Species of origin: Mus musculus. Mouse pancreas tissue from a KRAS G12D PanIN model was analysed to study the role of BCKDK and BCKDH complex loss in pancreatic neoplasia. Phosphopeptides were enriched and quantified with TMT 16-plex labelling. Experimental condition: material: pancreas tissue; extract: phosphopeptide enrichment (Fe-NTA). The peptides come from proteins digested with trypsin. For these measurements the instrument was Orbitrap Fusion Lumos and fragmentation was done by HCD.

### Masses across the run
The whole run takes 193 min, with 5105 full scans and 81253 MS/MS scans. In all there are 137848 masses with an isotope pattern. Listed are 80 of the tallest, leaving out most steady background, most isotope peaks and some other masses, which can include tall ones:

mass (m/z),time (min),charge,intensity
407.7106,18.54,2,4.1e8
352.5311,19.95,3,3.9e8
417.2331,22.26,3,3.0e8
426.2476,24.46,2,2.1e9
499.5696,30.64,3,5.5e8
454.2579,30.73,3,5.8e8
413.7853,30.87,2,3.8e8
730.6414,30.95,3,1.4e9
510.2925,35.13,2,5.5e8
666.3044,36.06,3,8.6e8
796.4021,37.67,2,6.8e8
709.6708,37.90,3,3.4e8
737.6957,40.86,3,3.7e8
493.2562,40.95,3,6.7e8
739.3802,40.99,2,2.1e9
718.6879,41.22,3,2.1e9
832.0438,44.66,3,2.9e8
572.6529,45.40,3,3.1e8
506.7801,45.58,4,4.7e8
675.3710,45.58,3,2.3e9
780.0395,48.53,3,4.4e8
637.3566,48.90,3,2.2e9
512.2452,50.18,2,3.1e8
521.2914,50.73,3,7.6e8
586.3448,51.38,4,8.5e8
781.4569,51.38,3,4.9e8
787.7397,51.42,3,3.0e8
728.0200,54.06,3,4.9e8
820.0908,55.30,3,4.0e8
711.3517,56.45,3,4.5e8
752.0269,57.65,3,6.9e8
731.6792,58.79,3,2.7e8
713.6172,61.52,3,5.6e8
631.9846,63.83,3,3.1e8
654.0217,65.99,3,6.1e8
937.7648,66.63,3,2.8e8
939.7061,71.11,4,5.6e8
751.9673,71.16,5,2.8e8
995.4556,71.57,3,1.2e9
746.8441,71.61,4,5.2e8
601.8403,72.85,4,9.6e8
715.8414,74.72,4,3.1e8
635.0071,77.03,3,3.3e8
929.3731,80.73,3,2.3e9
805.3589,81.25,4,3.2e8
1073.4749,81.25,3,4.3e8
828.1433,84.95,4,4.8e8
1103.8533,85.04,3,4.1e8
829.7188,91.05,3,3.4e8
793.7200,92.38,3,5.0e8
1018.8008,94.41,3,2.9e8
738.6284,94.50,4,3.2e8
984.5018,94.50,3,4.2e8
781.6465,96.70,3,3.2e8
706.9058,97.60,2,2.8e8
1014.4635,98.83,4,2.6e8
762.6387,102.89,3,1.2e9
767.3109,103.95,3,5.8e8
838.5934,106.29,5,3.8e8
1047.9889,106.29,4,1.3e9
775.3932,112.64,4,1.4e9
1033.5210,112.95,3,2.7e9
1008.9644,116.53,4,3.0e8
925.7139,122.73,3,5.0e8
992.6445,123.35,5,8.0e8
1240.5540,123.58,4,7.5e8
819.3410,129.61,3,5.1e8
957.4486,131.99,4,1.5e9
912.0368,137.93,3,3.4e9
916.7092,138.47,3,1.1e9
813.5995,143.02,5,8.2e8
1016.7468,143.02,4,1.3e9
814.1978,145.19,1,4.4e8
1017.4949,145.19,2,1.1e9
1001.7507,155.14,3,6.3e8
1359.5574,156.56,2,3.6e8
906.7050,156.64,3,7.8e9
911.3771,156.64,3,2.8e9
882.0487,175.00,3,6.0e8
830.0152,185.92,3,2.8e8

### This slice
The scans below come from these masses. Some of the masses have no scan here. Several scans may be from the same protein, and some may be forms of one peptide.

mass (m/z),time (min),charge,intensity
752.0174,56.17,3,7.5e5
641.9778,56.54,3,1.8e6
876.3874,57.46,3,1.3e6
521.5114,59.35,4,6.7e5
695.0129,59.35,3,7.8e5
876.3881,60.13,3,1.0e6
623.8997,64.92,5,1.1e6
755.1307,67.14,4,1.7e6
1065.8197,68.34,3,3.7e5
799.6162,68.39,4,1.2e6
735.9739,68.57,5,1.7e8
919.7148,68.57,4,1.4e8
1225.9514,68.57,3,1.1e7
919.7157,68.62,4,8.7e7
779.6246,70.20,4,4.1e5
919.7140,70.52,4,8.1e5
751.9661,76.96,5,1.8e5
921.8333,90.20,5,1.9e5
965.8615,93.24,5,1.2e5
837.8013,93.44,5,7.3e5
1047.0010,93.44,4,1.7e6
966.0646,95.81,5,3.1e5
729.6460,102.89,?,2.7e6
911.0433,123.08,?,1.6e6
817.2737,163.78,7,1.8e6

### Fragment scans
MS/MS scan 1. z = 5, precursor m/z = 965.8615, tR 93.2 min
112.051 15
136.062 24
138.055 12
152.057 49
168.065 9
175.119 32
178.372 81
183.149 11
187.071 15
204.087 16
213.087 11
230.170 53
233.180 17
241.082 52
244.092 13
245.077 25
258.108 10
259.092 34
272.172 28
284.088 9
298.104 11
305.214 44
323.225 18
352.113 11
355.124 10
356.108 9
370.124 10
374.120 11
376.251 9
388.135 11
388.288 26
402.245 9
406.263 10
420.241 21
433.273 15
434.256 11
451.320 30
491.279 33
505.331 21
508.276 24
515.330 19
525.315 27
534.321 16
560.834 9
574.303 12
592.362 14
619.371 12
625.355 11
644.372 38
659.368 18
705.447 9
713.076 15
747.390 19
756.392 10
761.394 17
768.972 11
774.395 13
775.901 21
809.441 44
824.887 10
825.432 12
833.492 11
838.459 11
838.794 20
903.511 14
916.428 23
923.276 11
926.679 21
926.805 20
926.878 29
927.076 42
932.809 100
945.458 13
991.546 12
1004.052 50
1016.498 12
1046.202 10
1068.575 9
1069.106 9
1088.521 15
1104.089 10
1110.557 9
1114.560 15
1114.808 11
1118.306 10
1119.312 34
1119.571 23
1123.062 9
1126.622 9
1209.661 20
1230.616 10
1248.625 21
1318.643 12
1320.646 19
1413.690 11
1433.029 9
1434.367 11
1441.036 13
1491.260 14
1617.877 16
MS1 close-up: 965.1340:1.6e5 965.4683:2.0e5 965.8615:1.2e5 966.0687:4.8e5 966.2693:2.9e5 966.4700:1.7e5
Annotation: 175.119 = y1, 402.245 = y3, 515.330 = y4, 644.372 = y5, 1088.521 = y9, 1617.877 = y11, 809.441 = y11++, 1069.106 = y13++, 713.076 = y13+++, 1126.622 = y14++, 433.273 = b1, 574.303 = b4++, 824.887 = b9++, 508.276 = b3-NH3++, 525.315 = b4-H3PO4++, 560.834 = b5-H3PO4++, 625.355 = b6-H3PO4++, 747.390 = b8-H3PO4++, 775.901 = b9-H3PO4++, 825.432 = b10-H3PO4++, 916.428 = b11-NH3++, 356.108 = EED-H2O internal, 374.120 = EED internal, 305.214 = cleaved tag
Likeliest peptide: (+304.21)-QK(+304.21)S(+79.97)DAEEDGVTGS(+79.97)QDEEDSK(+304.21)PK(+304.21)AEEDEILNR (likely); alternatively (+304.21)-QK(+304.21)S(+79.97)DAEEDGVT(+79.97)GSQDEEDSK(+304.21)PK(+304.21)AEEDEILNR (unlikely)
The peaks do not settle the modification site.

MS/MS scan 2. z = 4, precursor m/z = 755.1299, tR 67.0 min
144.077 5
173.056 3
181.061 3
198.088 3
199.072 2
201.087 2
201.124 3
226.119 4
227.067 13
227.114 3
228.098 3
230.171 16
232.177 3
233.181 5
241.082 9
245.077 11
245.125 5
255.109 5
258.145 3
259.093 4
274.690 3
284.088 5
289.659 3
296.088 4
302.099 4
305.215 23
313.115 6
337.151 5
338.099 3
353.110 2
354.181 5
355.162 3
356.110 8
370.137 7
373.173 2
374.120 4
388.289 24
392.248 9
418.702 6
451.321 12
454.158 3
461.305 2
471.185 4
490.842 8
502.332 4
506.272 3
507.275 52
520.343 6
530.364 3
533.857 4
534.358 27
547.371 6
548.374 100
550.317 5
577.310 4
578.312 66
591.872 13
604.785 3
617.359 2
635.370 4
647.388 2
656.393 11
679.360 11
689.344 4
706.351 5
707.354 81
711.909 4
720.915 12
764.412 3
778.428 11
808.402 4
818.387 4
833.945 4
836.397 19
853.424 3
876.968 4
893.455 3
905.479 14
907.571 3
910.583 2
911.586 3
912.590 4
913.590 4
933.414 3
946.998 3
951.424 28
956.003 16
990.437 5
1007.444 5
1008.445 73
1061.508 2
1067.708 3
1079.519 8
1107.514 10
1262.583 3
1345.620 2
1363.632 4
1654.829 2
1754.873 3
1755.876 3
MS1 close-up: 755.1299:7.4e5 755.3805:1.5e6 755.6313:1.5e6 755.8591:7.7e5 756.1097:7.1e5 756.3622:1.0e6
Annotation: 451.321 = y1, 548.374 = y2, 274.690 = y2++, 490.842 = y3++, 1067.708 = y4, 534.358 = y4++, 591.872 = y5++, 656.393 = y6++, 720.915 = y7++, 778.428 = y8++, 876.968 = y10++, 905.479 = y11++, 956.003 = y12++, 392.248 = b1, 507.275 = b2, 578.312 = b3, 707.354 = b4, 836.397 = b5, 951.424 = b6, 1008.445 = b7, 1107.514 = b8, 530.364 = y2-H2O, 647.388 = y6-H2O++, 711.909 = y7-H2O++, 833.945 = y9-NH3++, 946.998 = y12-H2O++, 689.344 = b4-H2O, 818.387 = b5-H2O, 933.414 = b6-H2O, 990.437 = b7-H2O, 550.317 = a3, 679.360 = a4, 808.402 = a5, 1079.519 = a8, 173.056 = DG internal, 198.088 = S(-18.01)Q internal, 201.087 = AE internal, 201.124 = VT internal, 227.067 = ED-H2O internal, 228.098 = TGS(-18.01) internal, 241.082 = EE-H2O internal, 245.077 = ED internal, 255.109 = GS(-18.01)Q internal, 258.145 = GVT internal, 259.093 = EE internal, 284.088 = EDG-H2O internal, 302.099 = EDG internal, 313.115 = S(-18.01)QD internal, 356.110 = EED-H2O internal, 370.137 = GS(-18.01)QD internal, 373.173 = DGVT internal, 374.120 = EED internal, 502.332 = SK(+304.21)-H2O internal, 520.343 = SK(+304.21) internal, 617.359 = DSK(+304.21)-H2O internal, 635.370 = DSK(+304.21) internal, 764.412 = EDSK(+304.21) internal, 305.215 = cleaved tag
Likeliest peptide: (+304.21)-SDAEEDGVTGS(-18.01)QDEEDSK(+304.21)PK(+304.21) (probable)

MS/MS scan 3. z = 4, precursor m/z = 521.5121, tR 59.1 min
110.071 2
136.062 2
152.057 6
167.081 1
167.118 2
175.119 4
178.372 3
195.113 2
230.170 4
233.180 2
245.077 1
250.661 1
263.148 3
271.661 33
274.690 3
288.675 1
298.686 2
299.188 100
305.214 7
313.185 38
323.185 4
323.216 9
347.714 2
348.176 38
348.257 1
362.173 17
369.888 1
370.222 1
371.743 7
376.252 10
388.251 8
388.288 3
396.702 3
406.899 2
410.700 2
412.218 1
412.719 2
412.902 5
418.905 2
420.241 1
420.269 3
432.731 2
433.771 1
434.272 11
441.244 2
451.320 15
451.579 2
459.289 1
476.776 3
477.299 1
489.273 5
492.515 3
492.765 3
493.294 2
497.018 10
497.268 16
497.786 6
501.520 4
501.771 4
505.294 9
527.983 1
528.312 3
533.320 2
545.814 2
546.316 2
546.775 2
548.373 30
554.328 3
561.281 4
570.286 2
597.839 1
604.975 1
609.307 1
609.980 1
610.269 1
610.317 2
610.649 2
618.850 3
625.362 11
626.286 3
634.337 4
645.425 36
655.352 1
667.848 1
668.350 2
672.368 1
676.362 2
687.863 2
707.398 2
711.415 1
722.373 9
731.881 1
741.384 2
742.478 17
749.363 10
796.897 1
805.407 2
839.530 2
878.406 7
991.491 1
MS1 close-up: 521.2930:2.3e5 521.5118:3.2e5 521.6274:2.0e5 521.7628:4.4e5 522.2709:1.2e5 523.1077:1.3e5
Annotation: 175.119 = y1, 271.661 = y4++, 546.775 = y8++, 376.252 = b1, 505.294 = b2, 634.337 = b3, 749.363 = b4, 878.406 = b5, 991.491 = b6, 687.863 = b9++, 263.148 = y4-NH3++, 441.244 = y7-H3PO4++, 497.786 = y8-H3PO4++, 554.328 = y9-H3PO4++, 618.850 = y10-H3PO4++, 676.362 = y11-H3PO4++, 805.407 = y13-H3PO4++, 722.373 = b10-H3PO4++, 348.257 = a1, 477.299 = a2, 497.018 = precursor-H3PO4++++, 305.214 = cleaved tag, 497.268 = precursor-H3PO4++++ M+1
Likeliest peptide: (+304.21)-AEEDEILNRS(+79.97)PRNR (confident)

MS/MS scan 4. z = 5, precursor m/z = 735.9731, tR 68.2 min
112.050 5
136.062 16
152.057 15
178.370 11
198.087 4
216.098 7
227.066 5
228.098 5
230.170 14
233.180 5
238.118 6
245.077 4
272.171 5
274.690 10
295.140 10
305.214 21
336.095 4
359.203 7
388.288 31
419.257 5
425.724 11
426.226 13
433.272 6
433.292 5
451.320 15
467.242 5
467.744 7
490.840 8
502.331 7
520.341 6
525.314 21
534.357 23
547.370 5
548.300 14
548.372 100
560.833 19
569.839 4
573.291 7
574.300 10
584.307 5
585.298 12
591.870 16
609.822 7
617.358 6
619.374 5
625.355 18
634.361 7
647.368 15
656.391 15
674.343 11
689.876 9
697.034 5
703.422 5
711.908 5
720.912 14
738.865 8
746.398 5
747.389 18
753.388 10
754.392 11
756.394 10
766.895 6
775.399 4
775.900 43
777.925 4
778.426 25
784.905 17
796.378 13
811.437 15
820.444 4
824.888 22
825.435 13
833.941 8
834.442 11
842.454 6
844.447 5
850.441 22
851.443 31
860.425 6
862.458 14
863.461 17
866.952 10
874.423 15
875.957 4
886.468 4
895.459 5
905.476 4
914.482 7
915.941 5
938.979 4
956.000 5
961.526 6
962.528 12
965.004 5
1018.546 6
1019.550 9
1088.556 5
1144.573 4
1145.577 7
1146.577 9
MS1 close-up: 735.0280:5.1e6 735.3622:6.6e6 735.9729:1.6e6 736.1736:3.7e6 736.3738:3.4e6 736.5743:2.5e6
Against scan 2, the neutral mass is about 658.34 Da heavier. Recurring here: that scan's y2, y2++, y3++, y4++, y5++, y6++, y7++ and y8++.
Annotation: 451.320 = y1, 548.372 = y2, 274.690 = y2++, 490.840 = y3++, 534.357 = y4++, 591.870 = y5++, 656.391 = y6++, 720.912 = y7++, 778.426 = y8++, 842.454 = y9++, 914.482 = y11++, 965.004 = y12++, 433.272 = b1, 433.292 = b2++, 574.300 = b4++, 609.822 = b5++, 674.343 = b6++, 738.865 = b7++, 796.378 = b8++, 824.888 = b9++, 874.423 = b10++, 711.908 = y7-H2O++, 833.941 = y9-NH3++, 905.476 = y11-H2O++, 956.000 = y12-H2O++, 525.314 = b4-H3PO4++, 560.833 = b5-H3PO4++, 625.355 = b6-H3PO4++, 689.876 = b7-H3PO4++, 747.389 = b8-H3PO4++, 775.900 = b9-H3PO4++, 825.435 = b10-H3PO4++, 875.957 = b11-H3PO4++, 915.941 = b11-H2O++, 198.087 = SQ-H2O internal, 216.098 = SQ internal, 227.066 = ED-H2O internal, 245.077 = ED internal, 502.331 = SK(+304.21)-H2O internal, 520.341 = SK(+304.21) internal, 305.214 = cleaved tag, 834.442 = y9-NH3++ M+1
Likeliest peptide: (+304.21)-QK(+304.21)S(+79.97)DAEEDGVTGSQDEEDSK(+304.21)PK(+304.21) (confident)

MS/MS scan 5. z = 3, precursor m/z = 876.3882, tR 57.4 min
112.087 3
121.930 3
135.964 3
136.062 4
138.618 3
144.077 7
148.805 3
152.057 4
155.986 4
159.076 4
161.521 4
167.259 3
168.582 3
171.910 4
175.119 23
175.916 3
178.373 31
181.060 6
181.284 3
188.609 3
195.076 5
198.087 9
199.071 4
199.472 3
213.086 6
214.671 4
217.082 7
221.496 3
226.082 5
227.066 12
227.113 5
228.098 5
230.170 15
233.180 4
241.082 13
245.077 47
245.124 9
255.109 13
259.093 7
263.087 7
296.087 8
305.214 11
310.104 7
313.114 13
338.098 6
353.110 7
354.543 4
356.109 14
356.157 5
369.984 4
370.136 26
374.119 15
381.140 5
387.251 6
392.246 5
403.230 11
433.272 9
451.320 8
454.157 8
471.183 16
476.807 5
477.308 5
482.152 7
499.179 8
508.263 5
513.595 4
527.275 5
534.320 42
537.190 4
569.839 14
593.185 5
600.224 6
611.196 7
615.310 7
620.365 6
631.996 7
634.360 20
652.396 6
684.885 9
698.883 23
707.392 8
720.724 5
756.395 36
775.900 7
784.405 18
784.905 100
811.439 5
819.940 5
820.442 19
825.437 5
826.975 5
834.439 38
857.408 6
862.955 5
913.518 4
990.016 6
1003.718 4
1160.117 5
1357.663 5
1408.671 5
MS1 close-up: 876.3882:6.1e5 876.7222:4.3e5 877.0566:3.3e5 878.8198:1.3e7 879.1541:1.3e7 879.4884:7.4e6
Annotation: 263.087 = y2, 433.272 = b1, 476.807 = b3++, 534.320 = b4++, 569.839 = b5++, 634.360 = b6++, 698.883 = b7++, 756.395 = b8++, 784.905 = b9++, 834.439 = b10++, 245.077 = y2-H2O, 374.119 = y3-H2O, 775.900 = b9-H2O++, 825.437 = b10-H2O++, 305.214 = cleaved tag, 477.308 = b3++ M+1
Likeliest peptide: (+304.21)-QK(+304.21)SDAEEDGVTGS(+79.97)QDEED (likely); alternatively (+304.21)-QK(+304.21)SDAEEDGVT(+79.97)GSQDEED (unlikely)
The peaks do not settle the modification site.

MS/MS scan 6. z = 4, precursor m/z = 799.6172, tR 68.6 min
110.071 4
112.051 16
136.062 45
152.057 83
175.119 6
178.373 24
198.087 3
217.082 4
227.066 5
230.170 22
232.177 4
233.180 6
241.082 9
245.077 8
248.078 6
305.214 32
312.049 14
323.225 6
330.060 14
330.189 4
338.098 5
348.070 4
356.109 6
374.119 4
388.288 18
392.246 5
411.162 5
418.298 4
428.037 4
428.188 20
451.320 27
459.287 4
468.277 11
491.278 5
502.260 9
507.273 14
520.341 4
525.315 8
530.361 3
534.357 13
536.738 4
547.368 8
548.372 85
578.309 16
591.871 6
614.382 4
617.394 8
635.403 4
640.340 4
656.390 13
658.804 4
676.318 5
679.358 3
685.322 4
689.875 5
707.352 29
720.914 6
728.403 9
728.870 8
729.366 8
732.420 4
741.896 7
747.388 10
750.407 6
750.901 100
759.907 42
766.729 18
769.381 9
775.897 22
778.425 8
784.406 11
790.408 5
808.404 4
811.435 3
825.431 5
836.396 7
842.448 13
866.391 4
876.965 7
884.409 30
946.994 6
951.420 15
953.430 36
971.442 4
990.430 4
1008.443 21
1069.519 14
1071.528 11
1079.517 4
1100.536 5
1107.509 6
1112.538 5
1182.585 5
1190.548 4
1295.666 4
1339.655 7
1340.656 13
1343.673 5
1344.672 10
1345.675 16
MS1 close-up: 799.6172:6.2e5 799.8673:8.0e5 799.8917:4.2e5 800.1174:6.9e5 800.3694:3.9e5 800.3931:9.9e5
Against scan 4, the neutral mass is about 480.39 Da lighter. The peaks in common include scan 4's y1, y2, y4++, y5++, y6++, y7++, y8++ and y9++.
Annotation: 451.320 = y1, 548.372 = y2, 534.357 = y4++, 591.871 = y5++, 656.390 = y6++, 720.914 = y7++, 778.425 = y8++, 842.448 = y9++, 392.246 = b1, 507.273 = b2, 578.309 = b3, 707.352 = b4, 836.396 = b5, 951.420 = b6, 1008.443 = b7, 1107.509 = b8, 530.361 = y2-H2O, 876.965 = y10-H3PO4++, 990.430 = b7-H2O, 1190.548 = b9-H3PO4, 679.358 = a4, 808.404 = a5, 1079.517 = a8, 356.109 = EED-H2O internal, 374.119 = EED internal, 617.394 = SK(+304.21)P internal, 732.420 = DSK(+304.21)P internal, 305.214 = cleaved tag
Likeliest peptide: (+304.21)-SDAEEDGVT(+79.97)GS(+79.97)QDEEDSK(+304.21)PK(+304.21) (probable)

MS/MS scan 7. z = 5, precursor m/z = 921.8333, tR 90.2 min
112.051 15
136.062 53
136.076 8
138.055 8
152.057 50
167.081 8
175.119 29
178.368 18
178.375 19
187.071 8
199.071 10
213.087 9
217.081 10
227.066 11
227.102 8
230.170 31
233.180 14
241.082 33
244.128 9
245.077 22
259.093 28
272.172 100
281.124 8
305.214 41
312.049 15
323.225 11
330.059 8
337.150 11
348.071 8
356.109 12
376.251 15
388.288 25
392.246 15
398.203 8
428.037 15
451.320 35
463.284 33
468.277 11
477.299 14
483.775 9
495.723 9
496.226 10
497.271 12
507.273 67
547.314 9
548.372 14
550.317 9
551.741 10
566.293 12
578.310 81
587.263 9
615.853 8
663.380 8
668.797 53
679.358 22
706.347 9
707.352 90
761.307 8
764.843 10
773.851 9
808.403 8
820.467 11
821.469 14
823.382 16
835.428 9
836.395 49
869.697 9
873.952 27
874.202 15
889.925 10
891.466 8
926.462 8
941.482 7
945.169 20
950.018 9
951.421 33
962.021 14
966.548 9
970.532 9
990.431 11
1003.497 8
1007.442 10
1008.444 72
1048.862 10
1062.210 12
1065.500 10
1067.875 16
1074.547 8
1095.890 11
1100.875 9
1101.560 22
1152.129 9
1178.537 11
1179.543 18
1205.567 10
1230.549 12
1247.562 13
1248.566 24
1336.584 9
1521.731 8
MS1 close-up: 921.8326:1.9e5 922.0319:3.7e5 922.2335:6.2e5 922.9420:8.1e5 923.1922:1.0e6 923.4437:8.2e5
Annotation: 175.119 = y1, 272.172 = y2, 1179.543 = y9, 392.246 = b1, 507.273 = b2, 578.310 = b3, 707.352 = b4, 836.395 = b5, 951.421 = b6, 1008.444 = b7, 966.548 = y8-H3PO4, 483.775 = y8-H3PO4++, 970.532 = y14-H3PO4++, 990.431 = b7-H2O, 1247.562 = b10-H2O, 550.317 = a3, 679.358 = a4, 808.403 = a5, 305.214 = cleaved tag
Likeliest peptide: (+304.21)-SDAEEDGVTGSQDEEDS(+79.97)K(+304.21)PK(+304.21)AEEDEILNRS(+79.97)PR (possible); alternatively (+304.21)-SDAEEDGVTGS(+79.97)QDEEDSK(+304.21)PK(+304.21)AEEDEILNRS(+79.97)PR (unlikely); alternatively (+304.21)-SDAEEDGVT(+79.97)GSQDEEDSK(+304.21)PK(+304.21)AEEDEILNRS(+79.97)PR (unlikely)
The peaks do not settle the modification site.

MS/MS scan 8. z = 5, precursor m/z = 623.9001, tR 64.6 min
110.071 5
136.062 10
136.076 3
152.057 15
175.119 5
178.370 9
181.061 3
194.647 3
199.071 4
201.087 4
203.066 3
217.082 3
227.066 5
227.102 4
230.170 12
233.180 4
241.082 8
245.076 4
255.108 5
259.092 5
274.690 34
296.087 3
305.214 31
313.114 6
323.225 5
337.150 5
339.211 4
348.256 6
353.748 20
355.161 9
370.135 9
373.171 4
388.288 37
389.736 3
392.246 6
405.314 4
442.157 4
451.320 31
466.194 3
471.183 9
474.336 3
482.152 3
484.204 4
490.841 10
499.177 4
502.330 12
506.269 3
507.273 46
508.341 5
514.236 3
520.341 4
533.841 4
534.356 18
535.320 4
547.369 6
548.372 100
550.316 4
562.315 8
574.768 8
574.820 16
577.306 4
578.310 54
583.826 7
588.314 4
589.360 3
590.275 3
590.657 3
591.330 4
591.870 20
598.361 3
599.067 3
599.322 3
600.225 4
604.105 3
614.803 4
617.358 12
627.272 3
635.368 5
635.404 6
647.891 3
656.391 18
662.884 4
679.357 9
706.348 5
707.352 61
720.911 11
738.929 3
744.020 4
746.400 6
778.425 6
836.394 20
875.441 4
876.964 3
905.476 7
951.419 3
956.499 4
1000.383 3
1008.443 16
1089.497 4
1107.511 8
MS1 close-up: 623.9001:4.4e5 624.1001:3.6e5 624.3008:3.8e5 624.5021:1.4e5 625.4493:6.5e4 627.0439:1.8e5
Relative to scan 6, the neutral mass is about 79.98 Da lighter. Recurring here: that scan's b8, y1, y2, y4++, y5++, y6++, y7++ and y8++.
Annotation: 451.320 = y1, 548.372 = y2, 274.690 = y2++, 490.841 = y3++, 534.356 = y4++, 591.870 = y5++, 656.391 = y6++, 720.911 = y7++, 778.425 = y8++, 392.246 = b1, 507.273 = b2, 578.310 = b3, 707.352 = b4, 836.394 = b5, 951.419 = b6, 1008.443 = b7, 1107.511 = b8, 876.964 = y10-H3PO4++, 905.476 = y11-H3PO4++, 1089.497 = b8-H2O, 550.316 = a3, 679.357 = a4, 201.087 = AE internal, 203.066 = DS internal, 217.082 = ED-CO internal, 227.066 = ED-H2O internal, 241.082 = EE-H2O internal, 245.076 = ED internal, 259.092 = EE internal, 373.171 = DGVT internal, 502.330 = SK(+304.21)-H2O internal, 520.341 = SK(+304.21) internal, 617.358 = DSK(+304.21)-H2O internal, 635.368 = DSK(+304.21) internal, 305.214 = cleaved tag
Likeliest peptide: (+304.21)-SDAEEDGVTGS(+79.97)QDEEDSK(+304.21)PK(+304.21) (confident)

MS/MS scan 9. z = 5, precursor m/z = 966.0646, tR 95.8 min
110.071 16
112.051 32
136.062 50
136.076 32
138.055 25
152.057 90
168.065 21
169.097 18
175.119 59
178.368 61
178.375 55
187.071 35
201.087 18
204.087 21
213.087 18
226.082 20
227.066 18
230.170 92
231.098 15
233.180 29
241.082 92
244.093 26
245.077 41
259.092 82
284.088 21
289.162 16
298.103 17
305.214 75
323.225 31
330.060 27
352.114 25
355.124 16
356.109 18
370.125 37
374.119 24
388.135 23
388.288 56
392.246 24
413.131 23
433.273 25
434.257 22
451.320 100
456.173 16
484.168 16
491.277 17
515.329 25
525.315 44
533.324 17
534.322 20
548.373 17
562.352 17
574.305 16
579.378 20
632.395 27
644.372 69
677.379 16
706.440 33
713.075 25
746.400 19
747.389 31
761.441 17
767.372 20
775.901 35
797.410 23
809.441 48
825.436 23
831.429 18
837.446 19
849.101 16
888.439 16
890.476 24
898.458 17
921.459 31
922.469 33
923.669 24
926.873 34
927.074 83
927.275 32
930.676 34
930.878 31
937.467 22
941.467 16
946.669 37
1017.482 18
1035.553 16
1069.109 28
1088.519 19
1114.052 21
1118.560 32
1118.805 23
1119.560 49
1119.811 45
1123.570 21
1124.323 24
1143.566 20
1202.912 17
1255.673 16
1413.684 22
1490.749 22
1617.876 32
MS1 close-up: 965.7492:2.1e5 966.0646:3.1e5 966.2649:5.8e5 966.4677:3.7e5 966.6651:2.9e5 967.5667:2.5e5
Annotation: 175.119 = y1, 289.162 = y2, 515.329 = y4, 644.372 = y5, 888.439 = y7, 1017.482 = y8, 1088.519 = y9, 1617.876 = y11, 809.441 = y11++, 1069.109 = y13++, 713.075 = y13+++, 1255.673 = y16++, 837.446 = y16+++, 433.273 = b1, 574.305 = b4++, 1490.749 = y21-H3PO4++, 525.315 = b4-H3PO4++, 747.389 = b8-H3PO4++, 775.901 = b9-H3PO4++, 825.436 = b10-H3PO4++, 305.214 = cleaved tag
Likeliest peptide: (+304.21)-QK(+304.21)S(+79.97)DAEEDGVTGS(+79.97)QDEEDSK(+304.21)PK(+304.21)AEEDEILNR at M+1 (likely); alternatively (+304.21)-QK(+304.21)S(+79.97)DAEEDGVT(+79.97)GSQDEEDSK(+304.21)PK(+304.21)AEEDEILNR at M+1 (unlikely)
The peaks do not settle the modification site.

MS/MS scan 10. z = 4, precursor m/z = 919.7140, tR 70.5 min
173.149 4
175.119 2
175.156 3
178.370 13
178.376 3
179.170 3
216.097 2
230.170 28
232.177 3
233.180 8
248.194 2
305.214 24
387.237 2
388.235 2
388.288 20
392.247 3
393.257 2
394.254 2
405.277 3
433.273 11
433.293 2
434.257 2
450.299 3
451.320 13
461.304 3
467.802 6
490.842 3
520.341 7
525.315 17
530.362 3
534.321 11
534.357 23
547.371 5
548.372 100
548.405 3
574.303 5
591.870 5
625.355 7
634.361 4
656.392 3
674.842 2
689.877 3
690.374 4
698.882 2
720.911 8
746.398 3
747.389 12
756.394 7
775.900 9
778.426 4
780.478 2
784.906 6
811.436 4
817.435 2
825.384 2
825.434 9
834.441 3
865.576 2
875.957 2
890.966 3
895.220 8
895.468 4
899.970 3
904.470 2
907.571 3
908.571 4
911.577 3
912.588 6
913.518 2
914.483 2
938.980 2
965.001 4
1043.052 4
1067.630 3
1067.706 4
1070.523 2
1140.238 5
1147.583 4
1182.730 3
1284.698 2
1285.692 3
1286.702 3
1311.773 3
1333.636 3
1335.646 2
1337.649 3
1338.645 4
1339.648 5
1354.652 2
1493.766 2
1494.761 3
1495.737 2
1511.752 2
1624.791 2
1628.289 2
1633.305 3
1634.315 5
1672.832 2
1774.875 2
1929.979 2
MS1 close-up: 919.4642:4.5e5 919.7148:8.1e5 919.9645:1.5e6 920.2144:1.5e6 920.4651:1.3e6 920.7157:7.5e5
The same neutral mass as scan 4, in a different charge state, but 2 min later. The peaks in common include that scan's y3++, y4++, y5++, y6++, y7++, y8++, y11++ and y12++.
Annotation: 451.320 = y1, 548.372 = y2, 490.842 = y3++, 1067.706 = y4, 534.357 = y4++, 1182.730 = y5, 591.870 = y5++, 1311.773 = y6, 656.392 = y6++, 720.911 = y7++, 778.426 = y8++, 914.483 = y11++, 965.001 = y12++, 1043.052 = y14++, 433.273 = b1, 865.576 = b2, 433.293 = b2++, 574.303 = b4++, 530.362 = y2-H2O, 467.802 = b3-H3PO4++, 525.315 = b4-H3PO4++, 625.355 = b6-H3PO4++, 689.877 = b7-H3PO4++, 1493.766 = b8-H3PO4, 747.389 = b8-H3PO4++, 775.900 = b9-H3PO4++, 825.434 = b10-H3PO4++, 875.957 = b11-H3PO4++, 904.470 = b12-H3PO4++, 405.277 = a1, 895.220 = precursor-H3PO4++++, 216.097 = SQ internal, 520.341 = SK(+304.21) internal, 305.214 = cleaved tag, 690.374 = b7-H3PO4++ M+1, 895.468 = precursor-H3PO4++++ M+1, 1494.761 = b8-H3PO4 M+1
Likeliest peptide: (+304.21)-QK(+304.21)S(+79.97)DAEEDGVTGSQDEEDSK(+304.21)PK(+304.21) (confident)

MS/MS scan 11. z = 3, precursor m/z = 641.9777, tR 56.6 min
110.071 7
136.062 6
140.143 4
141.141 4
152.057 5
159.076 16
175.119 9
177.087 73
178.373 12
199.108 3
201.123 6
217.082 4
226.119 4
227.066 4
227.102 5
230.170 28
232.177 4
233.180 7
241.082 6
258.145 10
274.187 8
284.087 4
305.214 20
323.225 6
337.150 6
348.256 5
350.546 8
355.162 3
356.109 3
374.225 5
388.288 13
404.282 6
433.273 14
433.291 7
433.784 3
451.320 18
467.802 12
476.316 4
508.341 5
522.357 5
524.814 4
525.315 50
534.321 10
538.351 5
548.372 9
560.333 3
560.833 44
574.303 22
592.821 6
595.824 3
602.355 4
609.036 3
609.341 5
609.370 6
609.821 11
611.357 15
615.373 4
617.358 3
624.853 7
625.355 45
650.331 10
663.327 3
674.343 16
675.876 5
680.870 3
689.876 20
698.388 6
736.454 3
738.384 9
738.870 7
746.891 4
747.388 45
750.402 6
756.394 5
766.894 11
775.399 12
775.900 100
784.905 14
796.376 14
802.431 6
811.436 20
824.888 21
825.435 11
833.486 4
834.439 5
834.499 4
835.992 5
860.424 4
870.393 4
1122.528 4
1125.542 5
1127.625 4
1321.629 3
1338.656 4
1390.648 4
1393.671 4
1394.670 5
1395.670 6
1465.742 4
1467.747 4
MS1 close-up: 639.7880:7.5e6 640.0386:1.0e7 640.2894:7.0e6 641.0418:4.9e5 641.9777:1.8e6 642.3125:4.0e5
Against scan 10, this peptide measures about 1751.92 Da lighter. Recurring here: that scan's b1, b2++ and b4++.
Annotation: 177.087 = y2, 433.273 = b1, 433.291 = b2++, 574.303 = b4++, 609.821 = b5++, 674.343 = b6++, 738.870 = b7++, 796.376 = b8++, 824.888 = b9++, 159.076 = y2-H2O, 258.145 = y3-H2O, 1393.671 = y11-H3PO4, 467.802 = b3-H3PO4++, 525.315 = b4-H3PO4++, 560.833 = b5-H3PO4++, 625.355 = b6-H3PO4++, 689.876 = b7-H3PO4++, 747.388 = b8-H3PO4++, 775.900 = b9-H3PO4++, 825.435 = b10-H3PO4++, 201.123 = VT internal, 305.214 = cleaved tag, 1394.670 = y11-H3PO4 M+1, 1395.670 = y11-H3PO4 M+2
Likeliest peptide: (+304.21)-QK(+304.21)S(+79.97)DAEEDGVTG (confident)

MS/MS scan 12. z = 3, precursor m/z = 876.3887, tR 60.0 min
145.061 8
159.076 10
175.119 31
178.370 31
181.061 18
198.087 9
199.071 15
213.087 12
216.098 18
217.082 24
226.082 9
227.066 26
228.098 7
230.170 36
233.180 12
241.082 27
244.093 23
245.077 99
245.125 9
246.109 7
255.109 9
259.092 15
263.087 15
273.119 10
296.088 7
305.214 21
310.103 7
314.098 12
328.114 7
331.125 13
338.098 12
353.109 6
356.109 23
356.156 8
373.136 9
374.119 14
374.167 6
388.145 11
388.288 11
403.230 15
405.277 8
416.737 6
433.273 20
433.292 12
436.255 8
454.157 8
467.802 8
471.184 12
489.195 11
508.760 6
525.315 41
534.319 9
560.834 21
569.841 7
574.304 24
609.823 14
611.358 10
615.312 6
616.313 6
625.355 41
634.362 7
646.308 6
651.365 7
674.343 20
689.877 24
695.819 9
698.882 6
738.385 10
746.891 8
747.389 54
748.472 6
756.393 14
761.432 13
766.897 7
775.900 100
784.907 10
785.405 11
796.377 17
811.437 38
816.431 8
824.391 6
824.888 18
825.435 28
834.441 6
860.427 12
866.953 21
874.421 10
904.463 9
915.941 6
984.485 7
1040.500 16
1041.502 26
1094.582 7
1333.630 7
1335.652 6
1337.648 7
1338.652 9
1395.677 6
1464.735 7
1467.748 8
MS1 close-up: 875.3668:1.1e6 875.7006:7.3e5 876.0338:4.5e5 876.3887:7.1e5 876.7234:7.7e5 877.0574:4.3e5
Compared with scan 11, the neutral mass is about 703.23 Da heavier. Recurring here: that scan's b1, b2++, b4++, b5++, b6++, b8++ and b9++.
Annotation: 263.087 = y2, 433.273 = b1, 433.292 = b2++, 574.304 = b4++, 609.823 = b5++, 674.343 = b6++, 796.377 = b8++, 824.888 = b9++, 874.421 = b10++, 245.077 = y2-H2O, 374.119 = y3-H2O, 467.802 = b3-H3PO4++, 525.315 = b4-H3PO4++, 560.834 = b5-H3PO4++, 625.355 = b6-H3PO4++, 689.877 = b7-H3PO4++, 747.389 = b8-H3PO4++, 775.900 = b9-H3PO4++, 825.435 = b10-H3PO4++, 915.941 = b11-H2O++, 904.463 = b12-H3PO4++, 405.277 = a1, 228.098 = TGS-H2O internal, 246.109 = TGS internal, 255.109 = GSQ-H2O internal, 273.119 = GSQ internal, 331.125 = SQD internal, 373.136 = QDE internal, 374.167 = TGSQ internal, 388.145 = GSQD internal, 305.214 = cleaved tag
Likeliest peptide: (+304.21)-QK(+304.21)S(+79.97)DAEEDGVTGSQDEED (confident)

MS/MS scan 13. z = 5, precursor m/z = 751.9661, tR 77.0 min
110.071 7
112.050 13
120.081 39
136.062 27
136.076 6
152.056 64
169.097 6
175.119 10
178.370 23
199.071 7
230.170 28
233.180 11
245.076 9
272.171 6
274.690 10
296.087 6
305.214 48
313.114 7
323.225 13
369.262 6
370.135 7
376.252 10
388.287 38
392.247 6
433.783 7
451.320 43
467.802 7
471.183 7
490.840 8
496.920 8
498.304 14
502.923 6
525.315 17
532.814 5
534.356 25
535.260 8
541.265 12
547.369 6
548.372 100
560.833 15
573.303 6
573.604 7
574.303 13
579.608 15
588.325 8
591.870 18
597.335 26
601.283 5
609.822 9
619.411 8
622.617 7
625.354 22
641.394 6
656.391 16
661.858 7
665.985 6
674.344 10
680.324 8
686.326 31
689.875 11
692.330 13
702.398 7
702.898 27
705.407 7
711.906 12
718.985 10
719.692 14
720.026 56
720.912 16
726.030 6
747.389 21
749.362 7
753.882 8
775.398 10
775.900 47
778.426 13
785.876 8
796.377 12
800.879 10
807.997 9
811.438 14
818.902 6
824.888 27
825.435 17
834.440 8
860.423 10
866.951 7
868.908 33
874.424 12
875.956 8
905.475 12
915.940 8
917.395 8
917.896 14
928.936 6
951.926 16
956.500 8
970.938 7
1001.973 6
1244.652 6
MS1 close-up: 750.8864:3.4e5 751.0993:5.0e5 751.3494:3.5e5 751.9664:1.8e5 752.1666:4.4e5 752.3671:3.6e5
Against scan 4, the neutral mass is about 79.97 Da heavier. Recurring here: that scan's y2, y2++, y3++, y4++, y5++, y6++, y7++ and y8++.
Annotation: 451.320 = y1, 548.372 = y2, 274.690 = y2++, 490.840 = y3++, 534.356 = y4++, 591.870 = y5++, 656.391 = y6++, 720.912 = y7++, 778.426 = y8++, 574.303 = b4++, 609.822 = b5++, 674.344 = b6++, 796.377 = b8++, 824.888 = b9++, 874.424 = b10++, 711.906 = y7-H2O++, 905.475 = y11-H3PO4++, 467.802 = b3-H3PO4++, 525.315 = b4-H3PO4++, 560.833 = b5-H3PO4++, 625.354 = b6-H3PO4++, 689.875 = b7-H3PO4++, 747.389 = b8-H3PO4++, 775.900 = b9-H3PO4++, 825.435 = b10-H3PO4++, 875.956 = b11-H3PO4++, 915.940 = b11-H2O++, 305.214 = cleaved tag
Likeliest peptide: (+304.21)-QK(+304.21)S(+79.97)DAEEDGVTGS(+79.97)QDEEDSK(+304.21)PK(+304.21) (probable); alternatively (+304.21)-QK(+304.21)S(+79.97)DAEEDGVT(+79.97)GSQDEEDSK(+304.21)PK(+304.21) (unlikely)
The peaks do not settle the modification site.

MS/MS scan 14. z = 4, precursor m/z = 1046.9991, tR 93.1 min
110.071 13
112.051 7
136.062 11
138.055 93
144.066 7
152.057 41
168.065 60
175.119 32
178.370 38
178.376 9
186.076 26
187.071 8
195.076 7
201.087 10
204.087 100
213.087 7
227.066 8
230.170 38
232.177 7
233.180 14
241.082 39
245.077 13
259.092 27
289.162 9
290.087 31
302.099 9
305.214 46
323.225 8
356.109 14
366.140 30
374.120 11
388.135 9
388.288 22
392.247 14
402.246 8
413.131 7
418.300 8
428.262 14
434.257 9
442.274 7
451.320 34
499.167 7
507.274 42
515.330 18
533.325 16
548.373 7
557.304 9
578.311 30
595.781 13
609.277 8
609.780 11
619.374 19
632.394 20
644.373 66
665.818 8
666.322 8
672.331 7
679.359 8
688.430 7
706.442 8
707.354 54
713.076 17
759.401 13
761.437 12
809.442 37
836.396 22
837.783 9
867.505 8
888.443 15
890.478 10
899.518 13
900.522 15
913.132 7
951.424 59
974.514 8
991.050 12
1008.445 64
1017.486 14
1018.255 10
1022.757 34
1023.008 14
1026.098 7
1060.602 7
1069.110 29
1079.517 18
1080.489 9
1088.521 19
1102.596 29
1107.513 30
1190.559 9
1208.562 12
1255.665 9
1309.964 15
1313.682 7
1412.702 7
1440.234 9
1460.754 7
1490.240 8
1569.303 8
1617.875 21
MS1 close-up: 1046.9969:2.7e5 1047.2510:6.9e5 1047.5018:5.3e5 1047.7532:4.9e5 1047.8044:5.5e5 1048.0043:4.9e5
Compared with scan 6, the neutral mass is about 989.53 Da heavier. The peaks in common include scan 6's b1, b2, b3, b4, b5, b6, b7 and b8.
Annotation: 175.119 = y1, 289.162 = y2, 402.246 = y3, 515.330 = y4, 644.373 = y5, 759.401 = y6, 888.443 = y7, 1017.486 = y8, 1088.521 = y9, 1617.875 = y11, 809.442 = y11++, 1069.110 = y13++, 713.076 = y13+++, 1255.665 = y16++, 392.247 = b1, 507.274 = b2, 578.311 = b3, 707.354 = b4, 836.396 = b5, 951.424 = b6, 1008.445 = b7, 1107.513 = b8, 1208.562 = b9, 1060.602 = y13-NH3++, 1440.234 = y20-H3PO4++, 1190.559 = b9-H2O, 679.359 = a4, 1079.517 = a8, 302.099 = EDG internal, 356.109 = EED-H2O internal, 374.120 = EED internal, 974.514 = PK(+304.21)AEED internal, 305.214 = cleaved tag
Likeliest peptide: (+304.21)-SDAEEDGVTGS(+79.97)QDEEDSK(+304.21)PK(+304.21)AEEDEILNR (probable)

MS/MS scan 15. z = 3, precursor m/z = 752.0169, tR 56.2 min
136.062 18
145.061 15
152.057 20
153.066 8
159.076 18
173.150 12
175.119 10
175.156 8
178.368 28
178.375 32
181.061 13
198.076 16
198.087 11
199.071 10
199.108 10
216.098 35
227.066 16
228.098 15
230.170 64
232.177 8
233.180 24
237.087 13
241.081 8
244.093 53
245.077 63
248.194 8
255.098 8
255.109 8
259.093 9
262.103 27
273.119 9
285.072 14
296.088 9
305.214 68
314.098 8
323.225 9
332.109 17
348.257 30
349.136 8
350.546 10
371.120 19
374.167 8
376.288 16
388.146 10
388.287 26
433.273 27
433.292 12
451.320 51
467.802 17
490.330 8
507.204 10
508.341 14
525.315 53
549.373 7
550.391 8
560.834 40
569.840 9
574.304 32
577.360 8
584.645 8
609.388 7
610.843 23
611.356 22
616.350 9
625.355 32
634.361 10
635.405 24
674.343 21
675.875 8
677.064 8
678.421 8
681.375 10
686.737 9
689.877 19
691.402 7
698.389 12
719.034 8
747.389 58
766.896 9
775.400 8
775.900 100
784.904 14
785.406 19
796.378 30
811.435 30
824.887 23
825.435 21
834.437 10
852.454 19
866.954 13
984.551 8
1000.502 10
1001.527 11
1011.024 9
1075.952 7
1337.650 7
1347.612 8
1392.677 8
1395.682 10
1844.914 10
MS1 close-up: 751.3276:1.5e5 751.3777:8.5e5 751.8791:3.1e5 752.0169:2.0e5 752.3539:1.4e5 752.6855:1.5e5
Relative to scan 11, the neutral mass is about 330.12 Da heavier. Shared peaks include that scan's b1, b2++, b4++, b6++, b8++ and b9++. Moved by the same mass: scan 11's y2 to 507.204 (y5 here).
Annotation: 262.103 = y2, 349.136 = y3, 507.204 = y5, 433.273 = b1, 433.292 = b2++, 574.304 = b4++, 674.343 = b6++, 796.378 = b8++, 824.887 = b9++, 244.093 = y2-H2O, 245.077 = y2-NH3, 332.109 = y3-NH3, 388.146 = y4-H2O, 467.802 = b3-H3PO4++, 525.315 = b4-H3PO4++, 560.834 = b5-H3PO4++, 625.355 = b6-H3PO4++, 689.877 = b7-H3PO4++, 747.389 = b8-H3PO4++, 775.900 = b9-H3PO4++, 825.435 = b10-H3PO4++, 255.109 = GSQ-H2O internal, 273.119 = GSQ internal, 374.167 = TGSQ internal, 305.214 = cleaved tag
Likeliest peptide: (+304.21)-QK(+304.21)S(+79.97)DAEEDGVTGSQD (confident)

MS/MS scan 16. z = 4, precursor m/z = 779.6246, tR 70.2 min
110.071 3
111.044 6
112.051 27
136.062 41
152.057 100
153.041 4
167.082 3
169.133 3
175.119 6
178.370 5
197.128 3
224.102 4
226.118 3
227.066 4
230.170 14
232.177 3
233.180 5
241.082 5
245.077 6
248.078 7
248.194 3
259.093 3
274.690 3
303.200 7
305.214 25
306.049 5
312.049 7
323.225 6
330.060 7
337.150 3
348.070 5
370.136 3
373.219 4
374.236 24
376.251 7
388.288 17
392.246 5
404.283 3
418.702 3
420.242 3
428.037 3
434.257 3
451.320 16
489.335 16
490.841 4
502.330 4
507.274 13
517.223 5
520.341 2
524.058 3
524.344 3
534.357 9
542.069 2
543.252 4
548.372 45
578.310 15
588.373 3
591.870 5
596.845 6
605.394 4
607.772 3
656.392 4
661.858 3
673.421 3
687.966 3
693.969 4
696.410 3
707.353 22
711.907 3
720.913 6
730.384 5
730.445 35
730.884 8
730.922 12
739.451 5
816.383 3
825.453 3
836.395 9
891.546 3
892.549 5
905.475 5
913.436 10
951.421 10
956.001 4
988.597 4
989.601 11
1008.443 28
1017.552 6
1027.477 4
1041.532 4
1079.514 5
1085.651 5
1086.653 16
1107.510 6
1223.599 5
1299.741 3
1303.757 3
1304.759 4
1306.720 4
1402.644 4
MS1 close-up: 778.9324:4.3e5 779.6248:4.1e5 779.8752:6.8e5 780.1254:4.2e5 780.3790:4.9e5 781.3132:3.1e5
Same neutral mass as scan 8, at another charge, but 6 min later. Shared peaks include that scan's y1, y2, y2++, y3++, y4++, y5++, y6++ and y7++.
Annotation: 451.320 = y1, 548.372 = y2, 274.690 = y2++, 490.841 = y3++, 534.357 = y4++, 591.870 = y5++, 656.392 = y6++, 720.913 = y7++, 392.246 = b1, 507.274 = b2, 578.310 = b3, 707.353 = b4, 836.395 = b5, 951.421 = b6, 1008.443 = b7, 1107.510 = b8, 711.907 = y7-H2O++, 905.475 = y11-H3PO4++, 956.001 = y12-H3PO4++, 1079.514 = a8, 305.214 = cleaved tag
Likeliest peptide: (+304.21)-SDAEEDGVTGS(+79.97)QDEEDSK(+304.21)PK(+304.21) (probable)

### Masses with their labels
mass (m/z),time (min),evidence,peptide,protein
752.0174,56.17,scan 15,(+304.21)-QK(+304.21)S(+79.97)DAEEDGVTGSQD,Canx
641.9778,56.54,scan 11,(+304.21)-QK(+304.21)S(+79.97)DAEEDGVTG,Canx
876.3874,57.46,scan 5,(+304.21)-QK(+304.21)SDAEEDGVTGS(+79.97)QDEED (site uncertain),Canx
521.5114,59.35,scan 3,(+304.21)-AEEDEILNRS(+79.97)PRNR,Canx
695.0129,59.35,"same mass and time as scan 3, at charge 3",(+304.21)-AEEDEILNRS(+79.97)PRNR,Canx
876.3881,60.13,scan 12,(+304.21)-QK(+304.21)S(+79.97)DAEEDGVTGSQDEED,Canx
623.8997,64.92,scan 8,(+304.21)-SDAEEDGVTGS(+79.97)QDEEDSK(+304.21)PK(+304.21),Canx
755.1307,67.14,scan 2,(+304.21)-SDAEEDGVTGS(-18.01)QDEEDSK(+304.21)PK(+304.21),Canx
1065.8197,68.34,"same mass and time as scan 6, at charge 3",(+304.21)-SDAEEDGVT(+79.97)GS(+79.97)QDEEDSK(+304.21)PK(+304.21),Canx
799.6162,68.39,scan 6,(+304.21)-SDAEEDGVT(+79.97)GS(+79.97)QDEEDSK(+304.21)PK(+304.21),Canx
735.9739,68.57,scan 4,(+304.21)-QK(+304.21)S(+79.97)DAEEDGVTGSQDEEDSK(+304.21)PK(+304.21),Canx
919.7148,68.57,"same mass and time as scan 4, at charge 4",(+304.21)-QK(+304.21)S(+79.97)DAEEDGVTGSQDEEDSK(+304.21)PK(+304.21),Canx
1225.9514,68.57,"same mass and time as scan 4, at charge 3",(+304.21)-QK(+304.21)S(+79.97)DAEEDGVTGSQDEEDSK(+304.21)PK(+304.21),Canx
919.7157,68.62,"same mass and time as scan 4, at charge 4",(+304.21)-QK(+304.21)S(+79.97)DAEEDGVTGSQDEEDSK(+304.21)PK(+304.21),Canx
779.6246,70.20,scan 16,(+304.21)-SDAEEDGVTGS(+79.97)QDEEDSK(+304.21)PK(+304.21),Canx
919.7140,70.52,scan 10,(+304.21)-QK(+304.21)S(+79.97)DAEEDGVTGSQDEEDSK(+304.21)PK(+304.21),Canx
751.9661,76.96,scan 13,(+304.21)-QK(+304.21)S(+79.97)DAEEDGVTGS(+79.97)QDEEDSK(+304.21)PK(+304.21) (site uncertain),Canx
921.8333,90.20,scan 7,(+304.21)-SDAEEDGVTGSQDEEDS(+79.97)K(+304.21)PK(+304.21)AEEDEILNRS(+79.97)PR (site uncertain),Canx
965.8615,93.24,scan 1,(+304.21)-QK(+304.21)S(+79.97)DAEEDGVTGS(+79.97)QDEEDSK(+304.21)PK(+304.21)AEEDEILNR (site uncertain),Canx
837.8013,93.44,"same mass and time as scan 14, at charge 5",(+304.21)-SDAEEDGVTGS(+79.97)QDEEDSK(+304.21)PK(+304.21)AEEDEILNR,Canx
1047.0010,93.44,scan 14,(+304.21)-SDAEEDGVTGS(+79.97)QDEEDSK(+304.21)PK(+304.21)AEEDEILNR,Canx
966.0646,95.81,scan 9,(+304.21)-QK(+304.21)S(+79.97)DAEEDGVTGS(+79.97)QDEEDSK(+304.21)PK(+304.21)AEEDEILNR at M+1 (site uncertain),Canx
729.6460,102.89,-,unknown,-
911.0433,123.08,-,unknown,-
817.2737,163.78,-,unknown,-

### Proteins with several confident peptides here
- Scans 1, 2, 3, 4, 5, 6, 7, 8, 9, 10, 11, 12, 13, 14, 15 and 16: 9 peptides of Calnexin (Canx, P35564). These scans cover residues 551-586 of its 591 residues.